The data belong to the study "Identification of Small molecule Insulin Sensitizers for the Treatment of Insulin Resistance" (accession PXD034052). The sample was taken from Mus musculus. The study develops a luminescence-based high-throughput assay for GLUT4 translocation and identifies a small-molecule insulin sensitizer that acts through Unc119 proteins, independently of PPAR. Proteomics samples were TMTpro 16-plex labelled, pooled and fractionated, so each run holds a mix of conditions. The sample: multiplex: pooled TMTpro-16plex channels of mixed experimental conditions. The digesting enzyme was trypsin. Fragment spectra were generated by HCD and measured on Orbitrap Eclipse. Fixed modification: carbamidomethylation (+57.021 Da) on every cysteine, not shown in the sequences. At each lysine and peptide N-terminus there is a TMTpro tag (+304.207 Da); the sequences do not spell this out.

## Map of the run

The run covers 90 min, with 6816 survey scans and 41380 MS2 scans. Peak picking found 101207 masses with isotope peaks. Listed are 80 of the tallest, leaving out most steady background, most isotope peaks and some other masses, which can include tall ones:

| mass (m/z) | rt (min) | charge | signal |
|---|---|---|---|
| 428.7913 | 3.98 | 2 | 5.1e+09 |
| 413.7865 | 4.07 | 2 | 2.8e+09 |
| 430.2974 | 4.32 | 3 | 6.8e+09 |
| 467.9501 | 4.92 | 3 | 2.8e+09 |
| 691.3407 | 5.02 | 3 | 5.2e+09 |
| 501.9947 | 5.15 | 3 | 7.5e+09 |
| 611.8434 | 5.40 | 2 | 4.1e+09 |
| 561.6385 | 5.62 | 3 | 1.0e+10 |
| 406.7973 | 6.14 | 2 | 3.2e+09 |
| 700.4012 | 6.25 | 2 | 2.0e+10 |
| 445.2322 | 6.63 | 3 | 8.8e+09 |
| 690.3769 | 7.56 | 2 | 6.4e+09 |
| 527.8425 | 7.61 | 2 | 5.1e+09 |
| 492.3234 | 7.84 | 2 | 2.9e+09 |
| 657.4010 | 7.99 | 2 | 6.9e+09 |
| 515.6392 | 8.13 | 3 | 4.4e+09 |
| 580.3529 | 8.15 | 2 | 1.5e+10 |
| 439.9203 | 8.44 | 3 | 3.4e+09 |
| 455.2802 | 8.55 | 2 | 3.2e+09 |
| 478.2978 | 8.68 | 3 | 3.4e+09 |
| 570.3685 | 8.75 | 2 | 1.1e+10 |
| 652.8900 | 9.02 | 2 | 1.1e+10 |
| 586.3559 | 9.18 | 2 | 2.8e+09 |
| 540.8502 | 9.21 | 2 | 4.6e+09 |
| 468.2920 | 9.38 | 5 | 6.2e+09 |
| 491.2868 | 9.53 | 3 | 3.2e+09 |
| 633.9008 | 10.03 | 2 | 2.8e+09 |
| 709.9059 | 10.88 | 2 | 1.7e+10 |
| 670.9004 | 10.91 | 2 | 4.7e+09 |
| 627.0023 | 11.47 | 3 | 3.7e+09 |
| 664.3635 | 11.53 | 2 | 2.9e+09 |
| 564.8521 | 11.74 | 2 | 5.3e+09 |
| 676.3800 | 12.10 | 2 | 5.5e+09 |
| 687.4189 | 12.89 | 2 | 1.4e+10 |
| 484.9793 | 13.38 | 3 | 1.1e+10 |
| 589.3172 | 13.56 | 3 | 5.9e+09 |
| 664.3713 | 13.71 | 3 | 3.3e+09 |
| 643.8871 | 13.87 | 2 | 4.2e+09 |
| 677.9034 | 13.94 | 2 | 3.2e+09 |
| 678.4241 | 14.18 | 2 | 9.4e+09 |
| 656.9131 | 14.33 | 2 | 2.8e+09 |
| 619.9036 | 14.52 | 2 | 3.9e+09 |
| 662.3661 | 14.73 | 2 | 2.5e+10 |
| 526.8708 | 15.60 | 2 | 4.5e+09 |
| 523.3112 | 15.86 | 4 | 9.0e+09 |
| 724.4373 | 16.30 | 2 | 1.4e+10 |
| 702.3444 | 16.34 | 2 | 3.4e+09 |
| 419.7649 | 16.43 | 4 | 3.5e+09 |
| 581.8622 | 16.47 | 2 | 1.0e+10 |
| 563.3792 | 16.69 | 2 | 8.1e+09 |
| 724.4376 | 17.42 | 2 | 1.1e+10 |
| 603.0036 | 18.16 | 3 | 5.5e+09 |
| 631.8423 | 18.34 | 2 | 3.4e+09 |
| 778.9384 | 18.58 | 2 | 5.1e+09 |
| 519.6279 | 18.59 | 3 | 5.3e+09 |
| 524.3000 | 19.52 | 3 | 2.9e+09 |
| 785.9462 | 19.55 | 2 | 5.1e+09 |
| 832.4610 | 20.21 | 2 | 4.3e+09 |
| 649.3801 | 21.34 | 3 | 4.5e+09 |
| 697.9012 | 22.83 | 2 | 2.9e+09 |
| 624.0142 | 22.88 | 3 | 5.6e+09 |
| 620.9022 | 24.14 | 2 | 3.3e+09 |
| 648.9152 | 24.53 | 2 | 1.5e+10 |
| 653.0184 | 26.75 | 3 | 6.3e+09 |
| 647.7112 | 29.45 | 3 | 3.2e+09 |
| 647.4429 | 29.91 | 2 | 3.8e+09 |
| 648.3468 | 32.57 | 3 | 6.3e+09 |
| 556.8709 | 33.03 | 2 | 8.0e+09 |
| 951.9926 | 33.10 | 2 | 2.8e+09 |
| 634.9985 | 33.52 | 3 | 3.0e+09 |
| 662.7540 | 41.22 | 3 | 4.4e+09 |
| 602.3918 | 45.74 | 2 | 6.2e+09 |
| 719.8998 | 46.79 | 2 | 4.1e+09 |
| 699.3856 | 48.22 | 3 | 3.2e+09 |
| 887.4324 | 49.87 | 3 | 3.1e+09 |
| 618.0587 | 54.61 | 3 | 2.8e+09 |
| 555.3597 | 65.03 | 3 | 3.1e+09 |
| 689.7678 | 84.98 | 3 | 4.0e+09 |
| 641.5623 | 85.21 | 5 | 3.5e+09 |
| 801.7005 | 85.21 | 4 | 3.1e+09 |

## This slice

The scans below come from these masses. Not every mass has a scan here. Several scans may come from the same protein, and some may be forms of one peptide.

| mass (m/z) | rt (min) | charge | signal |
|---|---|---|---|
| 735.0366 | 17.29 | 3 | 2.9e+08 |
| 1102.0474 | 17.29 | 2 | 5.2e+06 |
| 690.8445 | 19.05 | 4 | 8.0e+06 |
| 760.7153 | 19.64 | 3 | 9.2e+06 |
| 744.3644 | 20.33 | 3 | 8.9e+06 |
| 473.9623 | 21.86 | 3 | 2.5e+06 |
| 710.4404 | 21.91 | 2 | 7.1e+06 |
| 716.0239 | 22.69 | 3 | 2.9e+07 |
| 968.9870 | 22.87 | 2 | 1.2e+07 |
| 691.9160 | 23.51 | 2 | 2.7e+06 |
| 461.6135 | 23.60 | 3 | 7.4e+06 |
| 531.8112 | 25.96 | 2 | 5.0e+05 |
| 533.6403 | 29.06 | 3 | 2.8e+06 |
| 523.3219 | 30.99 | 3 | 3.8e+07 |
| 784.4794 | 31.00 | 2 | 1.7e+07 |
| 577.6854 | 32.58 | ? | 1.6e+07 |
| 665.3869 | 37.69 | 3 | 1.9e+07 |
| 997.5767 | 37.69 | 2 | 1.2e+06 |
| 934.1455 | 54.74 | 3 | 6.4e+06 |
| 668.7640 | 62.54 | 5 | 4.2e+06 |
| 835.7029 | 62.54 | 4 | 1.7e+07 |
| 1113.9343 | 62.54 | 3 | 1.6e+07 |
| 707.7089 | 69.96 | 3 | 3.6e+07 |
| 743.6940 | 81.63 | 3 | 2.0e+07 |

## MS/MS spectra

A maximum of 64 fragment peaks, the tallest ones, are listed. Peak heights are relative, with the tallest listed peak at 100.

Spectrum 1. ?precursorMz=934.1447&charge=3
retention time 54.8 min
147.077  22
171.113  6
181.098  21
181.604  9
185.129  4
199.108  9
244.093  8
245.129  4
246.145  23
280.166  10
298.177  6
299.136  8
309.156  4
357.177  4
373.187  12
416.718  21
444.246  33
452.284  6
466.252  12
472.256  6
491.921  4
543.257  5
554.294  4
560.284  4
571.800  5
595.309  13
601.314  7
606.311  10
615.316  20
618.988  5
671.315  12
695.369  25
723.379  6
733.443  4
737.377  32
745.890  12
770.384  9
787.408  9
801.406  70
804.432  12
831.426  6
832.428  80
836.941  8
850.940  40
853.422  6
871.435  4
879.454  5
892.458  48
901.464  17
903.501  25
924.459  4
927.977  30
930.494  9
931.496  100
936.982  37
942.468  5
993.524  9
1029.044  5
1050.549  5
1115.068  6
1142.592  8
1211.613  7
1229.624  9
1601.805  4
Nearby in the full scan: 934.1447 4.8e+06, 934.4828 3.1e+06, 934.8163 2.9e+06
Match: FGGEHVPNSPFQVTALAGDQPTVQ (prob. 99%)
Annotation: 147.077: y1; 246.145: y2; 444.246: y4; 452.284: b1; 695.369: b4; 832.428: b5; 416.718: b5²⁺; 931.496: b6; 466.252: b6²⁺; 1142.592: b8; 571.800: b8²⁺; 1229.624: b9; 615.316: b9²⁺; 737.377: b11²⁺; 1601.805: b12; 801.406: b12²⁺; 850.940: b13²⁺; 901.464: b14²⁺; 936.982: b15²⁺; 993.524: b16²⁺; 1029.044: b17²⁺; 1115.068: b19²⁺; 554.294: y5-H2O; 1211.613: b9-H2O; 606.311: b9-H2O²⁺; 892.458: b14-H2O²⁺; 927.977: b15-H2O²⁺; 804.432: a5; 903.501: a6; 171.113: int. PT-CO; 181.098: int. PT-H2O; 185.129: int. AL; 199.108: int. PT; 244.093: int. DQ; 245.129: int. PF; 280.166: int. PTV-H2O; 298.177: int. PTV; 299.136: int. PNS; 357.177: int. LAGD; 373.187: int. PFQ; 472.256: int. PFQV; 543.257: int. PNSPF; 671.315: int. PNSPFQ

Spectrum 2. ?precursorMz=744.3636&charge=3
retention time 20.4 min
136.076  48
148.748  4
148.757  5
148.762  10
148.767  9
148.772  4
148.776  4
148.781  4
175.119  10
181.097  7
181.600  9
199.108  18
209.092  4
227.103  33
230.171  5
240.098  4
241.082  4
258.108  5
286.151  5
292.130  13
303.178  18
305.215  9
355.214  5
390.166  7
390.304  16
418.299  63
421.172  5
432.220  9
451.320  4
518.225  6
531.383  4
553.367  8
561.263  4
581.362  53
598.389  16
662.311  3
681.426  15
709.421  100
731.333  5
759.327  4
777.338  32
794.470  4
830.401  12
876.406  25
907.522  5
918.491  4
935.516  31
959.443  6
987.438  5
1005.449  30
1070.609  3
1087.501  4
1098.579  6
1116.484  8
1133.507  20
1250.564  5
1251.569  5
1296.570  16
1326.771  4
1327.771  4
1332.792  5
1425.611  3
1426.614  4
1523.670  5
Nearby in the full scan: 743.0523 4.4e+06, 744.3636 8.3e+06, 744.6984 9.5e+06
Match: LYQPEYQEVS(fo)TEEQR (prob. 85%)
Annotation: 175.119: y1; 303.178: y2; 432.220: y3; 561.263: y4; 662.311: y5; 777.338: y6; 876.406: y7; 1005.449: y8; 1133.507: y9; 1296.570: y10; 1425.611: y11; 418.299: b1; 581.362: b2; 709.421: b3; 935.516: b5; 1098.579: b6; 286.151: y2-NH3; 759.327: y6-H2O; 987.438: y8-H2O; 1116.484: y9-NH3; 918.491: b5-NH3; 390.304: a1; 553.367: a2; 681.426: a3; 907.522: a5; 199.108: int. PE-CO; 209.092: int. PE-H2O; 227.103: int. PE; 240.098: int. QE-H2O; 258.108: int. QE; 292.130: int. YQ; 390.166: int. PEY; 421.172: int. EYQ; 518.225: int. YQPE; 136.076: imm Y; 305.215: whole tag; 1426.614: y11 iso1

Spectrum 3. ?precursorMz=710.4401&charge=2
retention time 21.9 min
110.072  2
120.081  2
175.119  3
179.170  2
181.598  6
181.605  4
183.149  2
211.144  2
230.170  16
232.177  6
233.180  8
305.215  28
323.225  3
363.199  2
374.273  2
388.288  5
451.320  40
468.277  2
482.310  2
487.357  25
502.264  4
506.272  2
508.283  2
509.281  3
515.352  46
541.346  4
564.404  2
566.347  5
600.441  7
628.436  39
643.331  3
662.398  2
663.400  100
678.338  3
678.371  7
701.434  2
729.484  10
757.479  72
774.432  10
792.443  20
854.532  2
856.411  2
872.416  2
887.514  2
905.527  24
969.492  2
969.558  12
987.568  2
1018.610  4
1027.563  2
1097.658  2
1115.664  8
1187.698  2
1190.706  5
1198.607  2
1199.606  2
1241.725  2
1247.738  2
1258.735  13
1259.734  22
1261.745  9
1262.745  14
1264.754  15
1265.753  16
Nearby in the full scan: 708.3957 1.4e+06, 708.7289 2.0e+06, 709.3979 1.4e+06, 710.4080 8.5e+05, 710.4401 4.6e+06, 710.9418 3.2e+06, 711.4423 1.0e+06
Match: PILEPDK (prob. 99%)
Annotation: 451.320: y1; 566.347: y2; 663.400: y3; 792.443: y4; 905.527: y5; 1018.610: y6; 515.352: b2; 628.436: b3; 757.479: b4; 854.532: b5; 969.558: b6; 774.432: y4-H2O; 887.514: y5-H2O; 374.273: a1; 487.357: a2; 600.441: a3; 729.484: a4; 701.434: p-H2O²⁺; 305.215: whole tag

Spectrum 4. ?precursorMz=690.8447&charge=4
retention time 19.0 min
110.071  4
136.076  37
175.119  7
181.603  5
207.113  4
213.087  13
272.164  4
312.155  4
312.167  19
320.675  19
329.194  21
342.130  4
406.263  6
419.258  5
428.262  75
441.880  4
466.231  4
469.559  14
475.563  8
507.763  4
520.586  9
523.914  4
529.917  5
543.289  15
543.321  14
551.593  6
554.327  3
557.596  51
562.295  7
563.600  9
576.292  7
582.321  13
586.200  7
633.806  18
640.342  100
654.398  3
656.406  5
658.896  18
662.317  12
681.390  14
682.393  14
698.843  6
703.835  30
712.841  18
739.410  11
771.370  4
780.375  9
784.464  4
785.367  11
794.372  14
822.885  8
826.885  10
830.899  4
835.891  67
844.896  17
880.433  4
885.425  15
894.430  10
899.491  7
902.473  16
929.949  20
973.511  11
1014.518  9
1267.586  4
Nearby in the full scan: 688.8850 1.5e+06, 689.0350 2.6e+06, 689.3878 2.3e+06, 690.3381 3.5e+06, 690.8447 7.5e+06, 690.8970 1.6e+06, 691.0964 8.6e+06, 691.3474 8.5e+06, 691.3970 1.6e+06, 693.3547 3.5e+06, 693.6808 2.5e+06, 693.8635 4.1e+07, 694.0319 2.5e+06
Match: THIQDN(deam)HDGTYTVAYVPDVPGR (prob. 99%)
Annotation: 175.119: y1; 329.194: y3; 428.262: y4; 543.289: y5; 640.342: y6; 320.675: y6²⁺; 739.410: y7; 902.473: y8; 973.511: y9; 406.263: b1; 543.321: b2; 272.164: b2²⁺; 656.406: b3; 784.464: b4; 899.491: b5; 1014.518: b6; 507.763: b6²⁺; 576.292: b7²⁺; 633.806: b8²⁺; 662.317: b9²⁺; 441.880: b9³⁺; 712.841: b10²⁺; 475.563: b10³⁺; 794.372: b11²⁺; 529.917: b11³⁺; 844.896: b12²⁺; 563.600: b12³⁺; 894.430: b13²⁺; 929.949: b14²⁺; 312.167: y3-NH3; 703.835: b10-H2O²⁺; 785.367: b11-H2O²⁺; 835.891: b12-H2O²⁺; 885.425: b13-H2O²⁺; 213.087: int. PD; 312.155: int. VPD; 466.231: int. PDVPG; 110.071: imm H; 136.076: imm Y

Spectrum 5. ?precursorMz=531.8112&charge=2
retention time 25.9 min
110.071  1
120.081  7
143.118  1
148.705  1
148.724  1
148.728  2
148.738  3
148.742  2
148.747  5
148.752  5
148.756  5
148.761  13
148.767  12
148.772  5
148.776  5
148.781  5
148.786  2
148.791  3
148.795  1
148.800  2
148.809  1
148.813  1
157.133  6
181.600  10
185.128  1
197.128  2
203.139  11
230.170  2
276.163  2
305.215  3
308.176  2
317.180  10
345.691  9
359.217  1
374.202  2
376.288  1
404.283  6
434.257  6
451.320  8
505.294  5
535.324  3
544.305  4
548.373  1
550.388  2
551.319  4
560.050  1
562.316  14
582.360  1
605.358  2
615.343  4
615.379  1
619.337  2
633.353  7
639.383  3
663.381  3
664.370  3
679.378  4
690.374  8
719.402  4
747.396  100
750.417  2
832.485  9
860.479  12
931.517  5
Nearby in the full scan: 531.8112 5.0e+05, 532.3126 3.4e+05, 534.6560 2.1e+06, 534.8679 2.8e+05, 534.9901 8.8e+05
Match: EAGAGGLAI (prob. 99%)
Annotation: 203.139: y2; 434.257: b1; 505.294: b2; 562.316: b3; 633.353: b4; 690.374: b5; 747.396: b6; 860.479: b7; 931.517: b8; 185.128: y2-H2O; 544.305: b3-H2O; 615.343: b4-H2O; 605.358: a4; 719.402: a6; 832.485: a7; 305.215: whole tag

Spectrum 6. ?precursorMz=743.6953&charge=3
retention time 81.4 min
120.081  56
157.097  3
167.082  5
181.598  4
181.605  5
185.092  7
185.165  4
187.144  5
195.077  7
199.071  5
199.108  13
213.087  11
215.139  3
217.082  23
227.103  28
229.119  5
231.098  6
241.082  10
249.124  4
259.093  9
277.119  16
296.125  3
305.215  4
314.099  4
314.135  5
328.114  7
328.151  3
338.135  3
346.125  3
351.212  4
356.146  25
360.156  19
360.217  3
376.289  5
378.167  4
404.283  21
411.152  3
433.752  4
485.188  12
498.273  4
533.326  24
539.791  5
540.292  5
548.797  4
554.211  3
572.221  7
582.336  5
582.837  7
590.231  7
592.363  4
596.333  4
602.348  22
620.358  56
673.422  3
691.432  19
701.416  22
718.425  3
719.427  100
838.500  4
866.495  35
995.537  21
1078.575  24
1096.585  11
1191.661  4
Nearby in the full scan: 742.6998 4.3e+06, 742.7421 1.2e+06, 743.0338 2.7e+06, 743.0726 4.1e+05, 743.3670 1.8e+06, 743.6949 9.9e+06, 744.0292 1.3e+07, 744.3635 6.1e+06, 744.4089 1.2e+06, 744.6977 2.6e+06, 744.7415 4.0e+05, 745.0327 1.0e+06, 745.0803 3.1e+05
Match: VESVFETLVEDSPEEES (prob. 99%)
Annotation: 590.231: y5; 404.283: b1; 533.326: b2; 620.358: b3; 719.427: b4; 866.495: b5; 995.537: b6; 1096.585: b7; 217.082: y2-H2O; 346.125: y3-H2O; 572.221: y5-H2O; 602.348: b3-H2O; 701.416: b4-H2O; 1078.575: b7-H2O; 1191.661: b8-H2O; 376.289: a1; 592.363: a3; 691.432: a4; 838.500: a5; 157.097: int. SP-CO; 167.082: int. SP-H2O; 185.092: int. SP; 187.144: int. TL-CO; 199.108: int. PE-CO; 213.087: int. ET-H2O; 215.139: int. TL; 227.103: int. PE; 229.119: int. VE; 231.098: int. ET; 241.082: int. EE-H2O; 249.124: int. FE-CO; 259.093: int. EE; 277.119: int. FE; 296.125: int. SPE-H2O; 314.135: int. SPE; 338.135: int. PEE-H2O; 356.146: int. PEE; 360.156: int. FET-H2O; 378.167: int. FET; 485.188: int. PEEE; 120.081: imm F; 305.215: whole tag

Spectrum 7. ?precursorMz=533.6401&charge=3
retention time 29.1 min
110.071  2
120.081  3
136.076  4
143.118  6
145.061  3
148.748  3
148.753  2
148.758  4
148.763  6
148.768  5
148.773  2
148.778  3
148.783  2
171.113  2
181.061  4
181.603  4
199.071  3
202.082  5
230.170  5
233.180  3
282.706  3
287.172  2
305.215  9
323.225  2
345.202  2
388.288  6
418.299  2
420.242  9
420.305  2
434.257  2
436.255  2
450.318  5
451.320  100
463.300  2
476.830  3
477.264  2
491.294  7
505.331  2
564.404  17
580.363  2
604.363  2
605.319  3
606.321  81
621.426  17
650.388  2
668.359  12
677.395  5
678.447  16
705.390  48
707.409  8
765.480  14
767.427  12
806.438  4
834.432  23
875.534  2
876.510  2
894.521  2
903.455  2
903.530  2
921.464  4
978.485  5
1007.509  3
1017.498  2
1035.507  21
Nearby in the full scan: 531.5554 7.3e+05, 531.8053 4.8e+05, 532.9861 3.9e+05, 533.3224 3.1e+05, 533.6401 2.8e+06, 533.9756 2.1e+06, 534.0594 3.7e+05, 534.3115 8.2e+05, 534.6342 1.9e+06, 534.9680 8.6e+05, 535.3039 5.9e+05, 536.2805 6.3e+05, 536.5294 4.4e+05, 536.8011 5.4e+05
Match: WDVESGGLK (prob. 99%)
Annotation: 451.320: y1; 564.404: y2; 282.706: y2²⁺; 621.426: y3; 678.447: y4; 765.480: y5; 894.521: y6; 491.294: b1; 606.321: b2; 705.390: b3; 834.432: b4; 921.464: b5; 978.485: b6; 1035.507: b7; 876.510: y6-H2O; 903.455: b5-H2O; 1017.498: b7-H2O; 463.300: a1; 677.395: a3; 806.438: a4; 1007.509: a7; 143.118: int. GL-CO; 145.061: int. SG; 171.113: int. GL; 202.082: int. SGG; 305.215: whole tag

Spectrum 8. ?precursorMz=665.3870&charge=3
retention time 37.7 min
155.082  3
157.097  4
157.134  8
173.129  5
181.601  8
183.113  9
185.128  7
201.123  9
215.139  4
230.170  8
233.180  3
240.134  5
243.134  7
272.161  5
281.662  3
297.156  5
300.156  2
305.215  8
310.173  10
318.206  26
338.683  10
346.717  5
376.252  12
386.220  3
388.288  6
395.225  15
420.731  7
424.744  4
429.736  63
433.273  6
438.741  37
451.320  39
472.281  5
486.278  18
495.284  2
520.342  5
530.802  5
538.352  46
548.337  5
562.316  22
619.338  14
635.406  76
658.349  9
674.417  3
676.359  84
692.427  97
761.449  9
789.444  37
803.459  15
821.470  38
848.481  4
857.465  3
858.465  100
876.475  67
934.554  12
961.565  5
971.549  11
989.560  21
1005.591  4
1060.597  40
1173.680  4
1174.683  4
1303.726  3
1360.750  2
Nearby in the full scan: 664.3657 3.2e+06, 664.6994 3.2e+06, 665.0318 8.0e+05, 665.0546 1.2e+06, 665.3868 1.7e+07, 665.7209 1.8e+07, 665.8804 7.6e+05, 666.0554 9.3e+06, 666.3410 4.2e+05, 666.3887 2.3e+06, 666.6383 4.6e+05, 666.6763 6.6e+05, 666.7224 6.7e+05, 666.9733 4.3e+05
Match: AGEGGLSLAIEGPSK (prob. 99%)
Annotation: 451.320: y1; 538.352: y2; 635.406: y3; 318.206: y3²⁺; 692.427: y4; 346.717: y4²⁺; 821.470: y5; 934.554: y6; 1005.591: y7; 376.252: b1; 433.273: b2; 562.316: b3; 619.338: b4; 676.359: b5; 789.444: b6; 876.475: b7; 989.560: b8; 1060.597: b9; 1173.680: b10; 520.342: y2-H2O; 674.417: y4-H2O; 803.459: y5-H2O; 658.349: b5-H2O; 858.465: b7-H2O; 971.549: b8-H2O; 761.449: a6; 848.481: a7; 961.565: a8; 155.082: int. GP; 157.134: int. LA-CO; 173.129: int. LS-CO; 183.113: int. LS-H2O; 185.128: int. LA; 201.123: int. LS; 215.139: int. IE-CO; 243.134: int. IE; 272.161: int. SLA; 300.156: int. IEG; 305.215: whole tag; 1174.683: b10 iso1

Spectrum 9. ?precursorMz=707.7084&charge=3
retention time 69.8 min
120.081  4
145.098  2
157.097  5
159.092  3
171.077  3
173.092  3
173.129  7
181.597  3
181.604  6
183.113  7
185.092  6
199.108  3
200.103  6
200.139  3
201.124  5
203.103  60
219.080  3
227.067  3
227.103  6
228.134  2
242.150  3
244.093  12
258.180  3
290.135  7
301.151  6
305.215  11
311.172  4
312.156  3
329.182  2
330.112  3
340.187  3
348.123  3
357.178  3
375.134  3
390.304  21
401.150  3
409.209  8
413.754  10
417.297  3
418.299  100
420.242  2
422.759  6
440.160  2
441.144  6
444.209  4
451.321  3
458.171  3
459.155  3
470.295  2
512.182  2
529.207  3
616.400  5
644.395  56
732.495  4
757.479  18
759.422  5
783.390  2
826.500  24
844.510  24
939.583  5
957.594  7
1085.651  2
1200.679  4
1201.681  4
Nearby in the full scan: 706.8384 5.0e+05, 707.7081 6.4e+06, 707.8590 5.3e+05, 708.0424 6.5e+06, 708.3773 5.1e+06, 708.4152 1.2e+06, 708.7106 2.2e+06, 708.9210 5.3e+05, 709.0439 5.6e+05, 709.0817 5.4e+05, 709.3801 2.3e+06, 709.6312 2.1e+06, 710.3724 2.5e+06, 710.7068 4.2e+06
Match: IPEISIQDMTAQVTSPS (prob. 99%)
Annotation: 203.103: y2; 290.135: y3; 418.299: b1; 644.395: b3; 757.479: b4; 844.510: b5; 957.594: b6; 1085.651: b7; 1200.679: b8; 185.092: y2-H2O; 826.500: b5-H2O; 939.583: b6-H2O; 390.304: a1; 616.400: a3; 145.098: int. TA-CO; 173.092: int. TA; 173.129: int. IS-CO; 183.113: int. IS-H2O; 199.108: int. PE-CO; 200.103: int. AQ; 200.139: int. QV-CO; 201.124: int. IS; 227.103: int. PE; 228.134: int. QV; 242.150: int. IQ; 244.093: int. QD; 301.151: int. TAQ; 311.172: int. SIQ-H2O; 329.182: int. SIQ; 330.112: int. DMT-H2O; 340.187: int. PEI; 348.123: int. DMT; 357.178: int. IQD; 375.134: int. QDM; 444.209: int. SIQD; 305.215: whole tag; 1201.681: b8 iso1

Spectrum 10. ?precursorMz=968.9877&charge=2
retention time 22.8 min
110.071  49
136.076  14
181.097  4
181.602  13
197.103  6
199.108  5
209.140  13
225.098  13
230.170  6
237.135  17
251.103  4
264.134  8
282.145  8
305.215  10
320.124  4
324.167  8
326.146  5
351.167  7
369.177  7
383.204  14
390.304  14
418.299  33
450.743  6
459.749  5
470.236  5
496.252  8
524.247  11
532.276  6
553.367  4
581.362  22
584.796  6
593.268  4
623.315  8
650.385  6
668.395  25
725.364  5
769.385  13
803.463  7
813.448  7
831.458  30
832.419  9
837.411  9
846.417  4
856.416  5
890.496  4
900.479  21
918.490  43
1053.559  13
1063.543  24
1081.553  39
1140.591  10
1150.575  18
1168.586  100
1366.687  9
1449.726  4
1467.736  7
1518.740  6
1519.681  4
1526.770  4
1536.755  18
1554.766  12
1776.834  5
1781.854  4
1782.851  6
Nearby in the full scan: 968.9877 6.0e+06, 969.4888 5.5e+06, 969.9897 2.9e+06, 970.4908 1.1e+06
Match: LYSYSYSPTTSHVGA (prob. 99%)
Annotation: 383.204: y4; 470.236: y5; 769.385: y8; 856.416: y9; 1519.681: y14; 418.299: b1; 581.362: b2; 668.395: b3; 831.458: b4; 918.490: b5; 1081.553: b6; 1168.586: b7; 1366.687: b9; 1467.736: b10; 1554.766: b11; 846.417: b12²⁺; 650.385: b3-H2O; 813.448: b4-H2O; 900.479: b5-H2O; 1063.543: b6-H2O; 1150.575: b7-H2O; 1449.726: b10-H2O; 1536.755: b11-H2O; 837.411: b12-H2O²⁺; 390.304: a1; 553.367: a2; 803.463: a4; 890.496: a5; 1053.559: a6; 1140.591: a7; 1526.770: a11; 181.097: int. PT-H2O; 197.103: int. SH-CO; 199.108: int. PT; 209.140: int. HV-CO; 225.098: int. SH; 237.135: int. HV; 251.103: int. YS; 324.167: int. SHV; 326.146: int. TSH; 524.247: int. PTTSH; 623.315: int. PTTSHV; 110.071: imm H; 136.076: imm Y; 305.215: whole tag

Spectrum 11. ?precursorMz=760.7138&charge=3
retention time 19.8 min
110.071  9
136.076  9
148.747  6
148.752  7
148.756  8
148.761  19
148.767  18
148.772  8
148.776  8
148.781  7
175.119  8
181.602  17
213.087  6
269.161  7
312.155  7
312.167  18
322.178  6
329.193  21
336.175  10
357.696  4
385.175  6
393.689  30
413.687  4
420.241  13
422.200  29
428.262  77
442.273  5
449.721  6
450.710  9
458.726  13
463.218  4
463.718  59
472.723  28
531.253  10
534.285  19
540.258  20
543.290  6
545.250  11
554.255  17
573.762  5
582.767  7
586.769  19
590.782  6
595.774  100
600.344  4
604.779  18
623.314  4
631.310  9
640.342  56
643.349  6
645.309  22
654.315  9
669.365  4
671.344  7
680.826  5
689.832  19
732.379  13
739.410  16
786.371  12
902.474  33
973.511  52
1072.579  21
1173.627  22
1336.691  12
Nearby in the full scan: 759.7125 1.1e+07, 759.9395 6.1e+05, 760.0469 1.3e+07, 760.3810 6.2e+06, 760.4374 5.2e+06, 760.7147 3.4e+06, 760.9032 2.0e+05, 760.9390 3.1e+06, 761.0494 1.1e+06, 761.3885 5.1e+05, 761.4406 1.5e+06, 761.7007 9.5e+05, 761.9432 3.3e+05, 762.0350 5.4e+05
Relative to scan 4, the neutral mass is about 480.23 Da lighter. The peaks in common include scan 4's y1, y3, y4, y5, y6, y7, y8 and y9. Shifted by that mass, divided by the ion's charge: that scan's b6 to 534.285 (b2 here), b7²⁺ to 336.175 (b3²⁺ here), b8²⁺ to 393.689 (b4²⁺ here), b9²⁺ to 422.200 (b5²⁺ here), b10²⁺ to 472.723 (b6²⁺ here).
Match: DNHDGTYTVAYVPDVPGR (prob. 99%)
Annotation: 175.119: y1; 329.193: y3; 428.262: y4; 543.290: y5; 640.342: y6; 739.410: y7; 902.474: y8; 973.511: y9; 1072.579: y10; 1173.627: y11; 1336.691: y12; 420.241: b1; 534.285: b2; 671.344: b3; 336.175: b3²⁺; 786.371: b4; 393.689: b4²⁺; 422.200: b5²⁺; 472.723: b6²⁺; 554.255: b7²⁺; 604.779: b8²⁺; 654.315: b9²⁺; 689.832: b10²⁺; 312.167: y3-NH3; 623.314: y6-NH3; 385.175: b4-NH3²⁺; 413.687: b5-NH3²⁺; 463.718: b6-H2O²⁺; 545.250: b7-H2O²⁺; 595.774: b8-H2O²⁺; 645.309: b9-H2O²⁺; 680.826: b10-H2O²⁺; 643.349: a3; 213.087: int. PD; 312.155: int. VPD; 110.071: imm H; 136.076: imm Y

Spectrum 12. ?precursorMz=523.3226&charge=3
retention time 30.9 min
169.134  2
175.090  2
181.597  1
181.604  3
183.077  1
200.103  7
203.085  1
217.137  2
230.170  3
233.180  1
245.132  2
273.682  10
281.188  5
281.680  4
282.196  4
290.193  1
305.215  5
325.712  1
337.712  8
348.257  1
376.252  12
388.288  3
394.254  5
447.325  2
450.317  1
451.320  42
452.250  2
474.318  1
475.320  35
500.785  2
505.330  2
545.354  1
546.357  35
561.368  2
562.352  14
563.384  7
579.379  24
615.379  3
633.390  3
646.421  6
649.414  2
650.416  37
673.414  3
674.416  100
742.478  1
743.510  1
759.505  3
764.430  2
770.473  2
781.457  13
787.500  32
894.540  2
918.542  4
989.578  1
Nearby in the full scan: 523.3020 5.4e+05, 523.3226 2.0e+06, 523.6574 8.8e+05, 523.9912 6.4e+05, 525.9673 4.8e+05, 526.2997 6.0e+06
Match: AVAQLMAQK (prob. 99%)
Annotation: 451.320: y1; 579.379: y2; 290.193: y2²⁺; 650.416: y3; 325.712: y3²⁺; 781.457: y4; 894.540: y5; 376.252: b1; 475.320: b2; 546.357: b3; 674.416: b4; 787.500: b5; 918.542: b6; 989.578: b7; 561.368: y2-H2O; 562.352: y2-NH3; 281.680: y2-NH3²⁺; 633.390: y3-NH3; 764.430: y4-NH3; 770.473: b5-NH3; 348.257: a1; 447.325: a2; 646.421: a4; 759.505: a5; 175.090: int. MA-CO; 200.103: int. AQ; 203.085: int. MA; 217.137: int. LM-CO; 245.132: int. LM; 305.215: whole tag

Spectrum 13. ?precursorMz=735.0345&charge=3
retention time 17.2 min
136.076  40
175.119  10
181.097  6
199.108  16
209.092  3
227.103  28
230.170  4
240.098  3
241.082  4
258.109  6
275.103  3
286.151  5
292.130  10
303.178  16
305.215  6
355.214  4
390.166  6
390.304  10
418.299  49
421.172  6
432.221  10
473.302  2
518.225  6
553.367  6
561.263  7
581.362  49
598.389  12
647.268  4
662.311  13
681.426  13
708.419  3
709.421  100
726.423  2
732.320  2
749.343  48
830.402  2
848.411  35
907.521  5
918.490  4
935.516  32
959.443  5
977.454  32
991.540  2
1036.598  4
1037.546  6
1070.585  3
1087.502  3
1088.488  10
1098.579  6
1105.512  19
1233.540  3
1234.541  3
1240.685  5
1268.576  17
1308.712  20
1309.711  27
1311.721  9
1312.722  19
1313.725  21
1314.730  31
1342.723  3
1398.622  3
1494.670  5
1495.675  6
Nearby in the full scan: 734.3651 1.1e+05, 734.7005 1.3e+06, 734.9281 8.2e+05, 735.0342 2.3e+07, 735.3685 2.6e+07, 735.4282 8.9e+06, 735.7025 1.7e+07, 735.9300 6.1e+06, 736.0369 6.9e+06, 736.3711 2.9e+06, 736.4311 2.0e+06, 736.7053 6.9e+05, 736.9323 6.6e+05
Against scan 2, the neutral mass is about 27.99 Da lighter. Recurring here: that scan's b3, b5, b6, y1, y2, y3, y4 and y5. Moved by the same mass: scan 2's y6 to 749.343, y7 to 848.411, y8 to 977.454, y9 to 1105.512, y10 to 1268.576.
Match: LYQPEYQEVSTEEQR (prob. 99%)
Annotation: 175.119: y1; 303.178: y2; 432.221: y3; 561.263: y4; 662.311: y5; 749.343: y6; 848.411: y7; 977.454: y8; 1105.512: y9; 1268.576: y10; 1494.670: y12; 418.299: b1; 581.362: b2; 709.421: b3; 935.516: b5; 1098.579: b6; 286.151: y2-NH3; 732.320: y6-NH3; 830.402: y7-H2O; 959.443: y8-H2O; 1087.502: y9-H2O; 1088.488: y9-NH3; 918.490: b5-NH3; 390.304: a1; 553.367: a2; 681.426: a3; 907.521: a5; 1070.585: a6; 199.108: int. PE-CO; 209.092: int. PE-H2O; 227.103: int. PE; 240.098: int. QE-H2O; 258.109: int. QE; 292.130: int. YQ; 390.166: int. PEY; 421.172: int. EYQ; 518.225: int. YQPE; 647.268: int. PEYQE; 136.076: imm Y; 305.215: whole tag; 1495.675: y12 iso1

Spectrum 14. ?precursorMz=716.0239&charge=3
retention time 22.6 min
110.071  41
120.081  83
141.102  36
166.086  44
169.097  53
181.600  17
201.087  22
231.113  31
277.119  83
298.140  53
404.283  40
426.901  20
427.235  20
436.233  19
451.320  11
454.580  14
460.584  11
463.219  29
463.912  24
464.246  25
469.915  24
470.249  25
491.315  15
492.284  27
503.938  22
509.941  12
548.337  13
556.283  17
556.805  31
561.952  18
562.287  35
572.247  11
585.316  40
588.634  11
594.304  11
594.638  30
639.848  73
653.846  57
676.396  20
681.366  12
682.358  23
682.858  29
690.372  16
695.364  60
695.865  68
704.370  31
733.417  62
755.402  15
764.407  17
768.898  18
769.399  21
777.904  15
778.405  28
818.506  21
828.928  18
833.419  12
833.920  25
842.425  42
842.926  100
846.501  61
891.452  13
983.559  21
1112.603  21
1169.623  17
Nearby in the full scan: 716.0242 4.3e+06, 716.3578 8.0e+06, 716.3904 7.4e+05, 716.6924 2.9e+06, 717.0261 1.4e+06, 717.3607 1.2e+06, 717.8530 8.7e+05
Match: VSGQGLHEGHTFEPAEF (prob. 99%)
Annotation: 166.086: y1; 463.219: y4; 404.283: b1; 491.315: b2; 548.337: b3; 676.396: b4; 733.417: b5; 846.501: b6; 983.559: b7; 492.284: b7²⁺; 1112.603: b8; 556.805: b8²⁺; 1169.623: b9; 585.316: b9²⁺; 653.846: b10²⁺; 704.370: b11²⁺; 777.904: b12²⁺; 842.425: b13²⁺; 277.119: y2-H2O; 695.364: b11-H2O²⁺; 768.898: b12-H2O²⁺; 833.419: b13-H2O²⁺; 818.506: a6; 141.102: int. PA-CO; 169.097: int. PA; 201.087: int. AE; 298.140: int. EPA; 436.233: int. QGLH; 110.071: imm H; 120.081: imm F; 695.865: b11-H2O²⁺ iso1; 769.399: b12-H2O²⁺ iso1

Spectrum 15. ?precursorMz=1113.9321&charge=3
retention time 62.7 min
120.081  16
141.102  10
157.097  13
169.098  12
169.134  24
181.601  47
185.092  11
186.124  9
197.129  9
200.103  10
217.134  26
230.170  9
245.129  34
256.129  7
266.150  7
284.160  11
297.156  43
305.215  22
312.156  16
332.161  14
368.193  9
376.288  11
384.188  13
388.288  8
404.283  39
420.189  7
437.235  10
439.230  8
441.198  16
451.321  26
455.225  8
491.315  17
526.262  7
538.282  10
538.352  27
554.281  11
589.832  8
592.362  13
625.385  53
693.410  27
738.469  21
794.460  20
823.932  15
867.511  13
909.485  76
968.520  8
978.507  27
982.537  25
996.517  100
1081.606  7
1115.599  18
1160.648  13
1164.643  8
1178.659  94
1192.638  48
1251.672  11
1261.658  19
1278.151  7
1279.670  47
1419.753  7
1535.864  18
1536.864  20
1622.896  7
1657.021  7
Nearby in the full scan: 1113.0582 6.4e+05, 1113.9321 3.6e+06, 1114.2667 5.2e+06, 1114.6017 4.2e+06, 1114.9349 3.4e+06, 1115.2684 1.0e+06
Match: VSTTTDSPVSPAQAASPFIPVDELSSK (prob. 99%)
Annotation: 451.321: y1; 538.352: y2; 625.385: y3; 738.469: y4; 867.511: y5; 982.537: y6; 1081.606: y7; 1178.659: y8; 589.832: y8²⁺; 1535.864: y11; 1622.896: y12; 404.283: b1; 491.315: b2; 592.362: b3; 693.410: b4; 794.460: b5; 909.485: b6; 996.517: b7; 1192.638: b9; 1279.670: b10; 1160.648: y8-H2O; 1115.599: y19-NH3²⁺; 978.507: b7-H2O; 1261.658: b10-H2O; 376.288: a1; 968.520: a7; 1164.643: a9; 1251.672: a10; 141.102: int. PA-CO; 157.097: int. SP-CO; 169.098: int. PA; 169.134: int. PV-CO; 185.092: int. SP; 197.129: int. PV; 200.103: int. AQ; 217.134: int. PF-CO; 245.129: int. PF; 256.129: int. SPA; 266.150: int. SPV-H2O; 284.160: int. SPV; 297.156: int. PAQ; 312.156: int. PVD; 332.161: int. SPF; 368.193: int. PAQA; 384.188: int. SPAQ; 439.230: int. PAQAA; 441.198: int. PVDE; 526.262: int. PAQAAS; 554.281: int. PVDEL; 120.081: imm F; 305.215: whole tag; 1536.864: y11 iso1

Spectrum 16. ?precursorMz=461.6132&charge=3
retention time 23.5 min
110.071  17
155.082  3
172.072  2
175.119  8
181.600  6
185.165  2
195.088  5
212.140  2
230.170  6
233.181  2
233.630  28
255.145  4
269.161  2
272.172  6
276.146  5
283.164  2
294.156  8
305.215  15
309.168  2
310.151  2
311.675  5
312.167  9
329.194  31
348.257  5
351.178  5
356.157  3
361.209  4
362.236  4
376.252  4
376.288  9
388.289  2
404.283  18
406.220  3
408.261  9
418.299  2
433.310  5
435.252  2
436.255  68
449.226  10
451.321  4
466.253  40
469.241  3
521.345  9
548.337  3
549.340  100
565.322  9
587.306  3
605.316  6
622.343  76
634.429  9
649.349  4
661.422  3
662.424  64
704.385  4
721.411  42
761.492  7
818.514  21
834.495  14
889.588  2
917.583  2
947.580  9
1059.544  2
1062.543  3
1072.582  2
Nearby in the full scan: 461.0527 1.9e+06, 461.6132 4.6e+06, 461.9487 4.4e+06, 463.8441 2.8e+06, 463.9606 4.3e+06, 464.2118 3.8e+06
Match: MLLVGVHGPR (prob. 99%)
Annotation: 175.119: y1; 272.172: y2; 329.194: y3; 466.253: y4; 233.630: y4²⁺; 565.322: y5; 283.164: y5²⁺; 622.343: y6; 311.675: y6²⁺; 721.411: y7; 361.209: y7²⁺; 834.495: y8; 947.580: y9; 436.255: b1; 549.340: b2; 662.424: b3; 761.492: b4; 818.514: b5; 917.583: b6; 255.145: y2-NH3; 312.167: y3-NH3; 449.226: y4-NH3; 605.316: y6-NH3; 704.385: y7-NH3; 408.261: a1; 521.345: a2; 634.429: a3; 889.588: a6; 155.082: int. GP; 195.088: int. HG; 294.156: int. GVH; 351.178: int. GVHG; 110.071: imm H; 305.215: whole tag

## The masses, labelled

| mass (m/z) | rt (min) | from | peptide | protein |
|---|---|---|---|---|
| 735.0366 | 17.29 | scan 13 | LYQPEYQEVSTEEQR | Hyou1 |
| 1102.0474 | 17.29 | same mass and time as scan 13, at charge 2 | LYQPEYQEVSTEEQR | Hyou1 |
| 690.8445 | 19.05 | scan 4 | THIQDN(deam)HDGTYTVAYVPDVPGR | Flna |
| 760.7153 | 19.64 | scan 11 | DNHDGTYTVAYVPDVPGR | Flna |
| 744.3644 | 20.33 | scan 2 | LYQPEYQEVS(fo)TEEQR | Hyou1 |
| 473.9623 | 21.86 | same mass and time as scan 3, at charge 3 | PILEPDK | Hyou1 |
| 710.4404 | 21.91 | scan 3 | PILEPDK | Hyou1 |
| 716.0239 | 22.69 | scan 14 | VSGQGLHEGHTFEPAEF | Flna |
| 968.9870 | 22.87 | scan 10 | LYSYSYSPTTSHVGA | Wdr12 |
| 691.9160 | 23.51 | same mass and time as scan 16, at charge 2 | MLLVGVHGPR | Flna |
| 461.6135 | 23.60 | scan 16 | MLLVGVHGPR | Flna |
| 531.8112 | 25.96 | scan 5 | EAGAGGLAI | Flna |
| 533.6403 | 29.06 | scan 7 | WDVESGGLK | Wdr12 |
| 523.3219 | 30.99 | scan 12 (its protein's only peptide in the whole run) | AVAQLMAQK | Cbr4 (rests on one peptide) |
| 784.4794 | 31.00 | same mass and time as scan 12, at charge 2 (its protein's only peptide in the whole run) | AVAQLMAQK | Cbr4 (rests on one peptide) |
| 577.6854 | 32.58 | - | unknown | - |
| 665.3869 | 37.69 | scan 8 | AGEGGLSLAIEGPSK | Flna |
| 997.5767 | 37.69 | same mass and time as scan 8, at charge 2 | AGEGGLSLAIEGPSK | Flna |
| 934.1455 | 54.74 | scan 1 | FGGEHVPNSPFQVTALAGDQPTVQ | Flna |
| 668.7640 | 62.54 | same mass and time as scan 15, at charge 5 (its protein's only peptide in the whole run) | VSTTTDSPVSPAQAASPFIPVDELSSK | Pabir1 (rests on one peptide) |
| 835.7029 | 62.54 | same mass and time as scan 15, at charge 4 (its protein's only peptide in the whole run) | VSTTTDSPVSPAQAASPFIPVDELSSK | Pabir1 (rests on one peptide) |
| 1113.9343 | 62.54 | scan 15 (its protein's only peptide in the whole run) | VSTTTDSPVSPAQAASPFIPVDELSSK | Pabir1 (rests on one peptide) |
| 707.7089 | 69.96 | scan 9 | IPEISIQDMTAQVTSPS | Flna |
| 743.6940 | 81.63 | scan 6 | VESVFETLVEDSPEEES | Hyou1 |

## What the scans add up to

- Scans 1, 4, 5, 8, 9, 11, 14 and 16: 8 peptides of Filamin-A (Flna, Q8BTM8). These scans cover residues 1594-1615, 1726-1749, 1893-1907, 2052-2068, 2166-2182, 2265-2273 and 2589-2598 of its 2647 residues.
- Scans 2, 3, 6 and 13: 3 peptides of Hypoxia up-regulated protein 1 (Hyou1, Q9JKR6). These scans cover residues 556-572, 754-768 and 953-959 of its 999 residues.
- Scans 7 and 10: 2 peptides of Ribosome biogenesis protein WDR12 (Wdr12, Q9JJA4). These scans cover residues 283-291 and 409-423 of its 423 residues.